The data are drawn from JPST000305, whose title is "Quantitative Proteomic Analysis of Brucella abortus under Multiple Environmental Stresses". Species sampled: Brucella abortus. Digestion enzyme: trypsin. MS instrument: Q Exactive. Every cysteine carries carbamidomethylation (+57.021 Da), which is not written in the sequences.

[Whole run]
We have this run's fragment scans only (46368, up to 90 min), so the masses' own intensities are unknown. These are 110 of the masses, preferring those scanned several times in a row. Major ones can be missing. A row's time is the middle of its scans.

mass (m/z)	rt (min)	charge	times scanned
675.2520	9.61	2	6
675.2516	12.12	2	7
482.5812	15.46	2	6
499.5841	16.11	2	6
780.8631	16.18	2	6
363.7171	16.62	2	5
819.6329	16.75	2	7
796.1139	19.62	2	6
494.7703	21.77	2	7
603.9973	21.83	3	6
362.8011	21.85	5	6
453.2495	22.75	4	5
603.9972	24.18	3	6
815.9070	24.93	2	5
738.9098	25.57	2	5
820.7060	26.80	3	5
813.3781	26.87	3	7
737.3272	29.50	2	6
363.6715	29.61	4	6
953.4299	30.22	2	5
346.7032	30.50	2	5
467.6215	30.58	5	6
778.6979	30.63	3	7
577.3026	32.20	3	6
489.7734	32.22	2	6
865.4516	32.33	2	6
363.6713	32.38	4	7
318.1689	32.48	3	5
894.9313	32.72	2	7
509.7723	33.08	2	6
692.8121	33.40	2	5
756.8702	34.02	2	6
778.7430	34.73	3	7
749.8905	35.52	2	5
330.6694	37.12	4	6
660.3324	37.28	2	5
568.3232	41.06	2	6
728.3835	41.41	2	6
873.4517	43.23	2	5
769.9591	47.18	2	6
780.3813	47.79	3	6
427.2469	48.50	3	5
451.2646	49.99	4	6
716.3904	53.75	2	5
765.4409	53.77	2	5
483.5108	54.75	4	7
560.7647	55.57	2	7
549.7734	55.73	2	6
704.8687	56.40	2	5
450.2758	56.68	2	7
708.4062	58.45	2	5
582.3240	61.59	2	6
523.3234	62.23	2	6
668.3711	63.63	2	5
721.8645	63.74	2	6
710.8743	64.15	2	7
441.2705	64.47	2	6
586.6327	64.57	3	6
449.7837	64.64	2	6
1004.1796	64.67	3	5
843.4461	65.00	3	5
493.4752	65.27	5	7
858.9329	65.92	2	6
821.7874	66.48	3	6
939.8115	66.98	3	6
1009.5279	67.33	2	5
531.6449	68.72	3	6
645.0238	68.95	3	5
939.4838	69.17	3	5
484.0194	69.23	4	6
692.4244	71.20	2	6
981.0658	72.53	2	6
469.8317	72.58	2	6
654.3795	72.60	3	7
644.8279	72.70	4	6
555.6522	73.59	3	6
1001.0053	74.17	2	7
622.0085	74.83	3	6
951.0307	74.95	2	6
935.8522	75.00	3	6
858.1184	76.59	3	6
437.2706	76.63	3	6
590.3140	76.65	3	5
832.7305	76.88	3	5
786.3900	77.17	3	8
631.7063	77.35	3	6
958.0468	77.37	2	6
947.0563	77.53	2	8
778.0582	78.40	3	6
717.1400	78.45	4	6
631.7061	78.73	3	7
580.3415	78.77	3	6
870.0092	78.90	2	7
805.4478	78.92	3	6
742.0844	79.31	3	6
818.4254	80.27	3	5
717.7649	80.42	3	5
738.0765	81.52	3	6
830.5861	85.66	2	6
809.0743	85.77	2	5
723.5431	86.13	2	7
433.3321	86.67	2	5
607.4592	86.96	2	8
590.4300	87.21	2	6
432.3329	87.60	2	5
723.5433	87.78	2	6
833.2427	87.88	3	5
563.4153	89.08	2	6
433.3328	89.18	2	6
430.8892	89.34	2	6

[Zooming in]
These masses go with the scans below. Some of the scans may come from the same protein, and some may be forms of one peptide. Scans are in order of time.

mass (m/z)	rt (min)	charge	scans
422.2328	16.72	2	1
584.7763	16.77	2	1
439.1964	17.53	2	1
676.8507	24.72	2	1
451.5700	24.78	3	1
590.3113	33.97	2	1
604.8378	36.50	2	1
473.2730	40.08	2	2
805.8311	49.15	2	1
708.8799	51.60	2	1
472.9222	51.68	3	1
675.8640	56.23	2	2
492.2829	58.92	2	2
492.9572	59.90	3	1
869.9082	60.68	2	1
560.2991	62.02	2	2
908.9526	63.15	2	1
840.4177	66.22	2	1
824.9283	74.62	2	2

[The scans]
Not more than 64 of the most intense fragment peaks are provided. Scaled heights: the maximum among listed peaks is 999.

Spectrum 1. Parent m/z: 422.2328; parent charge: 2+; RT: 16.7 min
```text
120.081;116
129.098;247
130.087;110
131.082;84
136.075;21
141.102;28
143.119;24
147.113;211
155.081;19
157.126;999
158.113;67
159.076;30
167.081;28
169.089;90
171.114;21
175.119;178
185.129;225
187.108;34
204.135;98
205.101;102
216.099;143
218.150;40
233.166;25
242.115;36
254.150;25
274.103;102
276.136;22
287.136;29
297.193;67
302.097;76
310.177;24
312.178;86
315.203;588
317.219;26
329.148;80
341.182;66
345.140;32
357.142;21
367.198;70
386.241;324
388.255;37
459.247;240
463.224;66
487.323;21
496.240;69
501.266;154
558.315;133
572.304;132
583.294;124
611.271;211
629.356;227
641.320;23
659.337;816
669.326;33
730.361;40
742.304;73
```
Best match: ALSADAPAK
How sure: almost certain, 99%
From: DNA primase (dnaG, Q57C31)
Identified fragments: 147.113 [y1] | 218.150 [y2] | 315.203 [y3] | 386.241 [y4] | 501.266 [y5] | 572.304 [y6] | 659.337 [y7] | 185.129 [b2] | 130.087 [y1-NH3] | 297.193 [y3-H2O] | 641.320 [y7-H2O] | 254.150 [b3-H2O] | 274.103 [int. SAD] | 345.140 [int. SADA]

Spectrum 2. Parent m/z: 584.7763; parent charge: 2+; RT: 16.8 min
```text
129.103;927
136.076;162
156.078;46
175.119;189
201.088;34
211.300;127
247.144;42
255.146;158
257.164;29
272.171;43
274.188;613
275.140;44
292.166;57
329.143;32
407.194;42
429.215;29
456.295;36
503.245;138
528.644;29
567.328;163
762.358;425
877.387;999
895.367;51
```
Best match: YKDGGVCDVR
How sure: almost certain, 99%
From: DNA topoisomerase 4 subunit A (parC, Q57DZ5)
Identified fragments: 175.119 [y1] | 274.188 [y2] | 762.358 [y7] | 877.387 [y8] | 503.245 [y9^2+] | 292.166 [b2] | 407.194 [b3] | 895.367 [b8] | 257.164 [y2-NH3] | 275.140 [b2-NH3] | 136.076 [imm. Y]

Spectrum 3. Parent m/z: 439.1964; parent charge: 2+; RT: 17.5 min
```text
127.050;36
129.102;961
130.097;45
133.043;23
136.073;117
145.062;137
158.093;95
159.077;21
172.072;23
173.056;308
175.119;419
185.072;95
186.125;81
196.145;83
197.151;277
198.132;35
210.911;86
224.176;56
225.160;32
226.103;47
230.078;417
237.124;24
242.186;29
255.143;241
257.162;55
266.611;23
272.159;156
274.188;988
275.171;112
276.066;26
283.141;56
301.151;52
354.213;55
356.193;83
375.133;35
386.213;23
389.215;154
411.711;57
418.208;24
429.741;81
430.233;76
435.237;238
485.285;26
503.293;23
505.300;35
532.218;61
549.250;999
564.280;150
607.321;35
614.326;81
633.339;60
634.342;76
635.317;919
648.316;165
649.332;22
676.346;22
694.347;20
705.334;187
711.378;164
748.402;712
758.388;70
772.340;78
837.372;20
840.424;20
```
Best match: DGGVCDVR
How sure: almost certain, 99%
From: DNA topoisomerase 4 subunit A (parC, Q57DZ5)
Identified fragments: 175.119 [y1] | 274.188 [y2] | 389.215 [y3] | 549.250 [y4] | 648.316 [y5] | 705.334 [y6] | 173.056 [b2] | 230.078 [b3] | 158.093 [y1-NH3] | 257.162 [y2-NH3] | 532.218 [y4-NH3] | 266.611 [y4-NH3^2+] | 145.062 [a2] | 276.066 [int. CD] | 375.133 [int. VCD] | 133.043 [imm. C(cam)]
Likely co-fragmented peptide: KLAEYPR, 2+, precursor 438.75. Ions: 242.186 [b2] | 435.237 [y3] | 564.280 [y4] | 635.317 [y5] | 748.402 [y6]

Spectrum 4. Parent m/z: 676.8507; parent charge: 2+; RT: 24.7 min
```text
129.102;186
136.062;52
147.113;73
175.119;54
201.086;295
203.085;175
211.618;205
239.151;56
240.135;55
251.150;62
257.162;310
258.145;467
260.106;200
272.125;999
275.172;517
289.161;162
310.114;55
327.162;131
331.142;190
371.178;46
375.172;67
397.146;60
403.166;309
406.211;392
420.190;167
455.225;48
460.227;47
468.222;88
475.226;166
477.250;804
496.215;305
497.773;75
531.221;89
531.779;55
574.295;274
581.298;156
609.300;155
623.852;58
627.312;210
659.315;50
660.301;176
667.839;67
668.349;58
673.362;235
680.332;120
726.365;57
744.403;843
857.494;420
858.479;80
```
Best match: VSGDHIAVVGENR
How sure: almost certain, 99%
From: DNA topoisomerase 4 subunit A (parC, Q57DZ5)
Identified fragments: 175.119 [y1] | 289.161 [y2] | 475.226 [y4] | 574.295 [y5] | 673.362 [y6] | 744.403 [y7] | 857.494 [y8] | 497.773 [y9^2+] | 627.312 [y12^2+] | 496.215 [b5] | 609.300 [b6] | 680.332 [b7] | 468.222 [a5] | 667.839 [precursor-H2O^2+] | 310.114 [int. GDH] | 397.146 [int. SGDH]

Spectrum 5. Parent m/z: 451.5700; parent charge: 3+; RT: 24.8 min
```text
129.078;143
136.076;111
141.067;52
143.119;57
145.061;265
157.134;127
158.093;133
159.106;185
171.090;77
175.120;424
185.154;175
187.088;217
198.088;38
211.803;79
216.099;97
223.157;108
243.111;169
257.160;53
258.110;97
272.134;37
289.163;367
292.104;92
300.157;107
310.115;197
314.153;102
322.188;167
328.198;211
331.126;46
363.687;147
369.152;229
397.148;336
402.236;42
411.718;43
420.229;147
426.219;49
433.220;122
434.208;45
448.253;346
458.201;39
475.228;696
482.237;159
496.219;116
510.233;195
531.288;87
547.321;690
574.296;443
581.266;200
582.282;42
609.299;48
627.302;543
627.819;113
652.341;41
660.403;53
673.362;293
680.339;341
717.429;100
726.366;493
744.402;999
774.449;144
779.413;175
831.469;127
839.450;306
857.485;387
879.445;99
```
Same neutral mass as scan 4, in a different charge state and at about the same time. The peaks in common include scan 4's b7, y1, y2, y4, y5, y6, y7 and y8.
Best match: VSGDHIAVVGENR
How sure: almost certain, 99%
From: DNA topoisomerase 4 subunit A (parC, Q57DZ5)
Identified fragments: 175.120 [y1] | 289.163 [y2] | 475.228 [y4] | 574.296 [y5] | 673.362 [y6] | 744.402 [y7] | 857.485 [y8] | 496.219 [b5] | 609.299 [b6] | 680.339 [b7] | 779.413 [b8] | 158.093 [y1-NH3] | 272.134 [y2-NH3] | 458.201 [y4-NH3] | 652.341 [a7] | 310.115 [int. GDH] | 322.188 [int. HIA] | 397.148 [int. SGDH]

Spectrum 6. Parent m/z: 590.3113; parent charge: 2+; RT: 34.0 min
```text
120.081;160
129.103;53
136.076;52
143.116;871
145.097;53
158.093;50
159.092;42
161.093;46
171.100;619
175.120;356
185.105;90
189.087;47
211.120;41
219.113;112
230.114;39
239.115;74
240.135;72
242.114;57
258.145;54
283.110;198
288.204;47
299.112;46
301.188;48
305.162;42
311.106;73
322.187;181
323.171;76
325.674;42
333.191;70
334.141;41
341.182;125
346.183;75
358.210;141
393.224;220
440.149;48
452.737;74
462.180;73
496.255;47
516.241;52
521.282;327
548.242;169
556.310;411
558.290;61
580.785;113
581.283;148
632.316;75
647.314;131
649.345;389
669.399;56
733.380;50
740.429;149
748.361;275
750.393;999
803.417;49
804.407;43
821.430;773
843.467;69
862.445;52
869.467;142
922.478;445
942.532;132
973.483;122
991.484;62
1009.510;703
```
Best match: GLSTATQQAFR
How sure: almost certain, 99%
From: DNA primase (dnaG, Q57C31)
Identified fragments: 175.120 [y1] | 322.187 [y2] | 393.224 [y3] | 521.282 [y4] | 649.345 [y5] | 750.393 [y6] | 821.430 [y7] | 922.478 [y8] | 1009.510 [y9] | 258.145 [b3] | 158.093 [y1-NH3] | 305.162 [y2-NH3] | 632.316 [y5-NH3] | 803.417 [y7-H2O] | 804.407 [y7-NH3] | 452.737 [y8-H2O^2+] | 496.255 [y9-H2O^2+] | 240.135 [b3-H2O] | 341.182 [b4-H2O] | 161.093 [int. ST-CO] | 189.087 [int. ST] | 219.113 [int. AF] | 230.114 [int. TQ] | 120.081 [imm. F]
Likely co-fragmented peptide: M[Oxidation]YEALPTGPGK, 2+, precursor 590.29. Ions: 301.188 [y3] | 311.106 [b2] | 358.210 [y4] | 440.149 [b3] | 556.310 [y6] | 669.399 [y7] | 740.429 [y8]

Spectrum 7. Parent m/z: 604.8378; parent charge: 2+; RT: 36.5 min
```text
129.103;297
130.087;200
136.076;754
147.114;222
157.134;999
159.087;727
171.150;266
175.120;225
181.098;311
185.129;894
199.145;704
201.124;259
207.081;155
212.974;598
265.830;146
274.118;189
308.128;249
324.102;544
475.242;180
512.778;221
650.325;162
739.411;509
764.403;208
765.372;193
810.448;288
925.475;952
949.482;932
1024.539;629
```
Best match: ALVDAGHGDLIK
How sure: almost certain, 99%
From: DNA primase (dnaG, Q57C31)
Identified fragments: 147.114 [y1] | 739.411 [y7] | 810.448 [y8] | 925.475 [y9] | 1024.539 [y10] | 512.778 [y10^2+] | 185.129 [b2] | 949.482 [b10] | 475.242 [b10^2+] | 129.103 [y1-H2O] | 130.087 [y1-NH3] | 157.134 [a2]

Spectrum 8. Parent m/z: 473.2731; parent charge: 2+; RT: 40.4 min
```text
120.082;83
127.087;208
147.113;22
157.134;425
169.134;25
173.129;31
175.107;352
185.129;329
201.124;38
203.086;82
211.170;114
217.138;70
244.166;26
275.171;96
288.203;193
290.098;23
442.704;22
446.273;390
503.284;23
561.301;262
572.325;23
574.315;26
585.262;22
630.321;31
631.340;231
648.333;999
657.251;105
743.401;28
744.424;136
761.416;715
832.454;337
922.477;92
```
Best match: LAISDSLAR
How sure: almost certain, 99%
From: DNA primase (dnaG, Q57C31)
Identified fragments: 446.273 [y4] | 561.301 [y5] | 648.333 [y6] | 761.416 [y7] | 832.454 [y8] | 185.129 [b2] | 630.321 [y6-H2O] | 743.401 [y7-H2O] | 157.134 [a2] | 173.129 [int. IS-CO] | 201.124 [int. IS] | 290.098 [int. SDS]
Likely co-fragmented peptide: AMLGALDAGK, 2+, precursor 473.76. Ions: 147.113 [y1] | 203.086 [b2] | 275.171 [y3] | 503.284 [y5] | 631.340 [y7] | 744.424 [y8]

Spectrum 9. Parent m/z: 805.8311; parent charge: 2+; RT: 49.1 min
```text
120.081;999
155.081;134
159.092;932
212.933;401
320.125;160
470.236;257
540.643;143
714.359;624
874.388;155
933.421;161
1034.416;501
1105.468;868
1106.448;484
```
Best match: GDFWACCPFHGEK
How sure: almost certain, 99%
From: DNA primase (dnaG, Q57C31)
Identified fragments: 470.236 [y4] | 714.359 [y6] | 874.388 [y7] | 1034.416 [y8] | 320.125 [b3] | 120.081 [imm. F] | 159.092 [imm. W]

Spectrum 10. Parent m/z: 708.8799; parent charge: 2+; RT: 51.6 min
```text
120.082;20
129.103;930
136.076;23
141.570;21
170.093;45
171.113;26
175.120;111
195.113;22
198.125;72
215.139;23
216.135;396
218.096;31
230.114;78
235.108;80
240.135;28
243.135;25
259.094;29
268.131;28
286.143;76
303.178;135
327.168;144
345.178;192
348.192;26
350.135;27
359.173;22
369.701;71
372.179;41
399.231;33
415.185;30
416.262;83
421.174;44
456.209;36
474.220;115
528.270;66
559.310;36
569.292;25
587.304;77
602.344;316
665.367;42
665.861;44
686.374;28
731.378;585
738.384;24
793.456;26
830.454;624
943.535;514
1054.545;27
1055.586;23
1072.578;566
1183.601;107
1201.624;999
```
Best match: SKEELVEWIGAR
How sure: almost certain, 99%
From: DNA topoisomerase 4 subunit A (parC, Q57DZ5)
Identified fragments: 175.120 [y1] | 303.178 [y3] | 416.262 [y4] | 602.344 [y5] | 830.454 [y7] | 943.535 [y8] | 1072.578 [y9] | 1201.624 [y10] | 665.367 [y11^2+] | 216.135 [b2] | 345.178 [b3] | 474.220 [b4] | 587.304 [b5] | 686.374 [b6] | 198.125 [b2-H2O] | 327.168 [b3-H2O] | 456.209 [b4-H2O] | 569.292 [b5-H2O] | 559.310 [a5] | 171.113 [int. IG] | 215.139 [int. EL-CO] | 243.135 [int. EL] | 259.094 [int. EE] | 372.179 [int. EEL]

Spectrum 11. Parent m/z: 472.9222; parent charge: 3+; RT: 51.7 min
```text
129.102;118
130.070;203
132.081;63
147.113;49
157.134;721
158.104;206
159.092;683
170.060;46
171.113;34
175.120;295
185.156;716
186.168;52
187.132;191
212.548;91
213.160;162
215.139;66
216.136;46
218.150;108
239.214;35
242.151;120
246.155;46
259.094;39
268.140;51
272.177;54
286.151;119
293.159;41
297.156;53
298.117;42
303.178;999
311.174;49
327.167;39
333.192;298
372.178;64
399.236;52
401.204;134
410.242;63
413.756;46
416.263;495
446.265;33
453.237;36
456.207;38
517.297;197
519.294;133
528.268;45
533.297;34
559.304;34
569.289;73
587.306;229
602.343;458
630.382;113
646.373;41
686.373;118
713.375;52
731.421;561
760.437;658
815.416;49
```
The same neutral mass as scan 10, in a different charge state and at about the same time. Recurring here: scan 10's b2, b5, b6, y1, y3, y4 and y5.
Best match: SKEELVEWIGAR
How sure: almost certain, 99%
From: DNA topoisomerase 4 subunit A (parC, Q57DZ5)
Identified fragments: 175.120 [y1] | 246.155 [y2] | 303.178 [y3] | 416.263 [y4] | 602.343 [y5] | 216.136 [b2] | 587.306 [b5] | 686.373 [b6] | 815.416 [b7] | 286.151 [y3-NH3] | 399.236 [y4-NH3] | 293.159 [y5-NH3^2+] | 713.375 [y6-H2O] | 327.167 [b3-H2O] | 456.207 [b4-H2O] | 569.289 [b5-H2O] | 242.151 [int. IGA] | 372.178 [int. EEL] | 159.092 [imm. W]

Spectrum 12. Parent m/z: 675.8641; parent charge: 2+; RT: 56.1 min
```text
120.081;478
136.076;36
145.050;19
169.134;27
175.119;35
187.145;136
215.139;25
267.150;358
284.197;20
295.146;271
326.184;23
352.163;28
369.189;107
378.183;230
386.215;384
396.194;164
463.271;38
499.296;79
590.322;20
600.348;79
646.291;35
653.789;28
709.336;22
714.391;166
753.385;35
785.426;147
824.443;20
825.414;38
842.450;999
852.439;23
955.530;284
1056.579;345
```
Best match: FFTIGANTLPGGR
How sure: almost certain, 99%
From: DNA topoisomerase 4 subunit A (parC, Q57DZ5)
Identified fragments: 175.119 [y1] | 386.215 [y4] | 499.296 [y5] | 600.348 [y6] | 714.391 [y7] | 785.426 [y8] | 842.450 [y9] | 955.530 [y10] | 1056.579 [y11] | 295.146 [b2] | 396.194 [b3] | 852.439 [b8] | 369.189 [y4-NH3] | 824.443 [y9-H2O] | 825.414 [y9-NH3] | 378.183 [b3-H2O] | 267.150 [a2] | 187.145 [int. TI-CO] | 215.139 [int. TI] | 120.081 [imm. F]

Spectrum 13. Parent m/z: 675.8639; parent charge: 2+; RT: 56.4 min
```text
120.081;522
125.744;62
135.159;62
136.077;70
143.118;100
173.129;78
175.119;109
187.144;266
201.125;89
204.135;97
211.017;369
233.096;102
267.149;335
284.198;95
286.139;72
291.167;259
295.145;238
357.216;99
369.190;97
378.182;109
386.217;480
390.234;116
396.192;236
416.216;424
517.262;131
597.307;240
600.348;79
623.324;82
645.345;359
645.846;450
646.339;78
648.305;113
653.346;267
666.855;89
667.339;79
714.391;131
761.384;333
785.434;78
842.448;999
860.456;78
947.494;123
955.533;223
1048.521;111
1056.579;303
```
Same precursor as scan 12 and at about the same time. Recurring here: that scan's y1, y4, y6, y7, y8, y9, y10 and y11.
Best match: FFTIGANTLPGGR
How sure: almost certain, 99%
From: DNA topoisomerase 4 subunit A (parC, Q57DZ5)
Identified fragments: 175.119 [y1] | 386.217 [y4] | 600.348 [y6] | 714.391 [y7] | 785.434 [y8] | 842.448 [y9] | 955.533 [y10] | 1056.579 [y11] | 295.145 [b2] | 396.192 [b3] | 369.190 [y4-NH3] | 378.182 [b3-H2O] | 947.494 [b9-H2O] | 267.149 [a2] | 666.855 [precursor-H2O^2+] | 120.081 [imm. F]

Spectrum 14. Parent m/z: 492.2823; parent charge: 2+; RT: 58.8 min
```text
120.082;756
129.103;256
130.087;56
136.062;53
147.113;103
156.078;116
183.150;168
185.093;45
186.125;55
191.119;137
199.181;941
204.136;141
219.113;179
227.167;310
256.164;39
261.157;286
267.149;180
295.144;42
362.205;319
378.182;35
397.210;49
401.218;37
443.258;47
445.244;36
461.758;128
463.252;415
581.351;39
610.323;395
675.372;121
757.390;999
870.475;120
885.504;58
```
Best match: LLFFTTGGK
How sure: almost certain, 99%
From: DNA topoisomerase 4 subunit A (parC, Q57DZ5)
Identified fragments: 147.113 [y1] | 204.136 [y2] | 261.157 [y3] | 362.205 [y4] | 463.252 [y5] | 610.323 [y6] | 757.390 [y7] | 870.475 [y8] | 129.103 [y1-H2O] | 130.087 [y1-NH3] | 186.125 [y2-H2O] | 445.244 [y5-H2O] | 199.181 [a2] | 267.149 [int. FF-CO] | 295.144 [int. FF] | 120.082 [imm. F]

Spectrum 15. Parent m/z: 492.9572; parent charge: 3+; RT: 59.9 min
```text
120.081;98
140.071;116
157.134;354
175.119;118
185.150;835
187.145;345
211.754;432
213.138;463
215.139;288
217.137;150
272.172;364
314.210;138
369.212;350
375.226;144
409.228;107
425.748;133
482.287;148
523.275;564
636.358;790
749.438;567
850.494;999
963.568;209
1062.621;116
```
Best match: ETAIVLTLLNHPR
How sure: almost certain, 99%
From: DNA primase (dnaG, Q57C31)
Identified fragments: 175.119 [y1] | 272.172 [y2] | 409.228 [y3] | 523.275 [y4] | 636.358 [y5] | 749.438 [y6] | 375.226 [y6^2+] | 850.494 [y7] | 425.748 [y7^2+] | 963.568 [y8] | 482.287 [y8^2+] | 1062.621 [y9] | 187.145 [int. LT-CO] | 215.139 [int. LT] | 314.210 [int. VLT]

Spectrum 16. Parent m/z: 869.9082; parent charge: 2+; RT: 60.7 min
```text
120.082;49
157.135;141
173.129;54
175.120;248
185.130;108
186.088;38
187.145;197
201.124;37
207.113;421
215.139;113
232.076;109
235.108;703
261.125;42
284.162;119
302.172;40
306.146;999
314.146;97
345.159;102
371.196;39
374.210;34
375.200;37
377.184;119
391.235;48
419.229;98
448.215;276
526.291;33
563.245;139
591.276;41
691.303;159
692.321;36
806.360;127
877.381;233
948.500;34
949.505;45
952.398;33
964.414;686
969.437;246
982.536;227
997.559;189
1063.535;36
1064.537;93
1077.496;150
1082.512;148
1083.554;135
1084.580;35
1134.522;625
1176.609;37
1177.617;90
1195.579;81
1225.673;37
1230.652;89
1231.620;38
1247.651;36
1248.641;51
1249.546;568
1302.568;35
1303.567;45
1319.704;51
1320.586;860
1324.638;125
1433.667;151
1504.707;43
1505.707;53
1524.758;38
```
Best match: SFAIADGLSWQDSADR
How sure: almost certain, 99%
From: DNA topoisomerase 4 subunit A (parC, Q57DZ5)
Identified fragments: 175.120 [y1] | 448.215 [y4] | 563.245 [y5] | 691.303 [y6] | 877.381 [y7] | 964.414 [y8] | 1077.496 [y9] | 1134.522 [y10] | 1249.546 [y11] | 1320.586 [y12] | 1433.667 [y13] | 1504.707 [y14] | 235.108 [b2] | 306.146 [b3] | 419.229 [b4] | 1302.568 [y12-H2O] | 1303.567 [y12-NH3] | 207.113 [a2] | 391.235 [a4] | 157.135 [int. AI-CO] | 173.129 [int. LS-CO] | 185.130 [int. AI] | 201.124 [int. LS] | 120.082 [imm. F] | 1505.707 [y14 isotope]

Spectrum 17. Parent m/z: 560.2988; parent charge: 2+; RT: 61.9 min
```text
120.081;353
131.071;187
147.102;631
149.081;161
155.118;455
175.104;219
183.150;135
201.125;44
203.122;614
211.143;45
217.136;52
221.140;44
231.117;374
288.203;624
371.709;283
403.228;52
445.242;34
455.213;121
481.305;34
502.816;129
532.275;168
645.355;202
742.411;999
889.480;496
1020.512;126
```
Best match: VMFPIEDLR
How sure: almost certain, 99%
From: DNA primase (dnaG, Q57C31)
Identified fragments: 288.203 [y2] | 403.228 [y3] | 532.275 [y4] | 645.355 [y5] | 742.411 [y6] | 371.709 [y6^2+] | 889.480 [y7] | 445.242 [y7^2+] | 1020.512 [y8] | 231.117 [b2] | 203.122 [a2] | 183.150 [int. PI-CO] | 211.143 [int. PI] | 455.213 [int. PIED] | 120.081 [imm. F]

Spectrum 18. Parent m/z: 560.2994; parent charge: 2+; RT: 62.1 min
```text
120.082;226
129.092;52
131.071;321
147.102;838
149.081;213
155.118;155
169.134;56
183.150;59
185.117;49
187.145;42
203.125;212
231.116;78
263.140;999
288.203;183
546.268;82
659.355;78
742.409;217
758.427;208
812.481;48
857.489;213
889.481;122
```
The same precursor as scan 17 and at about the same time. Shared peaks include scan 17's b2, y2, y6 and y7.
Best match: VMFPIEDLR
How sure: highly likely, 90%
From: DNA primase (dnaG, Q57C31)
Identified fragments: 288.203 [y2] | 742.409 [y6] | 889.481 [y7] | 231.116 [b2] | 120.082 [imm. F]

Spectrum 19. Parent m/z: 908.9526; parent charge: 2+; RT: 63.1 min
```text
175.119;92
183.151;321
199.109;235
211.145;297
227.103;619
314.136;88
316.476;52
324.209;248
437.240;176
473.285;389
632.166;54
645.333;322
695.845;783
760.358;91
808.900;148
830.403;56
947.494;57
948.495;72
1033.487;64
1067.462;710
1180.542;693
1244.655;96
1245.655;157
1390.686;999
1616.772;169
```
Best match: ISPEPILCFDGDGAGLR
How sure: almost certain, 99%
From: DNA primase (dnaG, Q57C31)
Identified fragments: 175.119 [y1] | 473.285 [y5] | 645.333 [y7] | 760.358 [y8] | 1067.462 [y10] | 1180.542 [y11] | 1390.686 [y13] | 695.845 [y13^2+] | 1616.772 [y15] | 808.900 [y15^2+] | 183.151 [int. PI-CO] | 199.109 [int. PE-CO] | 211.145 [int. PI] | 227.103 [int. PE] | 314.136 [int. SPE] | 437.240 [int. PEPI]

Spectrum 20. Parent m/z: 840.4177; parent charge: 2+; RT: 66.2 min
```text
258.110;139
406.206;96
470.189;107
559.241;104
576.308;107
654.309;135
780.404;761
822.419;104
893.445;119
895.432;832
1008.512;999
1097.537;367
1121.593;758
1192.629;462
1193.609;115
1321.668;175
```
Best match: ADATEALIDGFGLSSGR
How sure: almost certain, 99%
From: DNA primase (dnaG, Q57C31)
Identified fragments: 406.206 [y4] | 576.308 [y6] | 780.404 [y8] | 895.432 [y9] | 1008.512 [y10] | 1121.593 [y11] | 1192.629 [y12] | 1321.668 [y13] | 258.110 [b3] | 559.241 [b6] | 470.189 [b5-H2O] | 654.309 [b7-H2O]

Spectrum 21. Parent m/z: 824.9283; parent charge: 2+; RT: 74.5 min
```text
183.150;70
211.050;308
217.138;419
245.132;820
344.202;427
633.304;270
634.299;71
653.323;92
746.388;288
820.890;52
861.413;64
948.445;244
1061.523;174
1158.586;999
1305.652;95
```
Best match: MLVFPLSDIPEMTR
How sure: almost certain, 99%
From: DNA topoisomerase 4 subunit A (parC, Q57DZ5)
Identified fragments: 633.304 [y5] | 746.388 [y6] | 861.413 [y7] | 948.445 [y8] | 1061.523 [y9] | 1158.586 [y10] | 1305.652 [y11] | 653.323 [y11^2+] | 245.132 [b2] | 344.202 [b3] | 217.138 [a2]

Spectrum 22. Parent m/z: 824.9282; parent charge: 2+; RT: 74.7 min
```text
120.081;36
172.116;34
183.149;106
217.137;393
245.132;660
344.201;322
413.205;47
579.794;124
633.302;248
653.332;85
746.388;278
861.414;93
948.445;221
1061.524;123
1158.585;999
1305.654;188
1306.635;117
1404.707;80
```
The same precursor as scan 21 and at about the same time. Shared peaks include that scan's y5, y6, y7, y8, y9, y10, y11 and y11^2+.
Best match: MLVFPLSDIPEMTR
How sure: almost certain, 99%
From: DNA topoisomerase 4 subunit A (parC, Q57DZ5)
Identified fragments: 633.302 [y5] | 746.388 [y6] | 861.414 [y7] | 948.445 [y8] | 1061.524 [y9] | 1158.585 [y10] | 579.794 [y10^2+] | 1305.654 [y11] | 653.332 [y11^2+] | 1404.707 [y12] | 245.132 [b2] | 344.201 [b3] | 217.137 [a2] | 413.205 [int. PLSD] | 120.081 [imm. F]

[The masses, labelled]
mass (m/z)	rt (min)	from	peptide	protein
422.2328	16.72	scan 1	ALSADAPAK	dnaG
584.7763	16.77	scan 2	YKDGGVCDVR	parC
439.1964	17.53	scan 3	DGGVCDVR	parC
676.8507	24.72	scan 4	VSGDHIAVVGENR	parC
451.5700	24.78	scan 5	VSGDHIAVVGENR	parC
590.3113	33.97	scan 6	GLSTATQQAFR	dnaG
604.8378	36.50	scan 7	ALVDAGHGDLIK	dnaG
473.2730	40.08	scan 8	LAISDSLAR	dnaG
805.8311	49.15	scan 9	GDFWACCPFHGEK	dnaG
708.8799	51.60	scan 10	SKEELVEWIGAR	parC
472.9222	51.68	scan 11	SKEELVEWIGAR	parC
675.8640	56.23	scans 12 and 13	FFTIGANTLPGGR	parC
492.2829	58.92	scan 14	LLFFTTGGK	parC
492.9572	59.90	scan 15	ETAIVLTLLNHPR	dnaG
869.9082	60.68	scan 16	SFAIADGLSWQDSADR	parC
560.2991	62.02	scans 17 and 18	VMFPIEDLR	dnaG
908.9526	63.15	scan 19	ISPEPILCFDGDGAGLR	dnaG
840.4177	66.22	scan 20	ADATEALIDGFGLSSGR	dnaG
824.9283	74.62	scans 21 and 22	MLVFPLSDIPEMTR	parC

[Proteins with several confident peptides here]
- Scans 1, 6, 7, 8, 9, 15, 17, 18, 19 and 20: 9 peptides of DNA primase (dnaG, Q57C31). These scans cover residues 37-49, 148-158, 206-214, 224-232, 308-324, 467-475, 494-506, 550-561 and 634-650 of its 655 residues.
- Scans 2, 3, 4, 5, 10, 11, 12, 13, 14, 16, 21 and 22: 8 peptides of DNA topoisomerase 4 subunit A (parC, Q57DZ5). These scans cover residues 583-604, 676-688, 690-703, 712-737 and 742-753 of its 770 residues.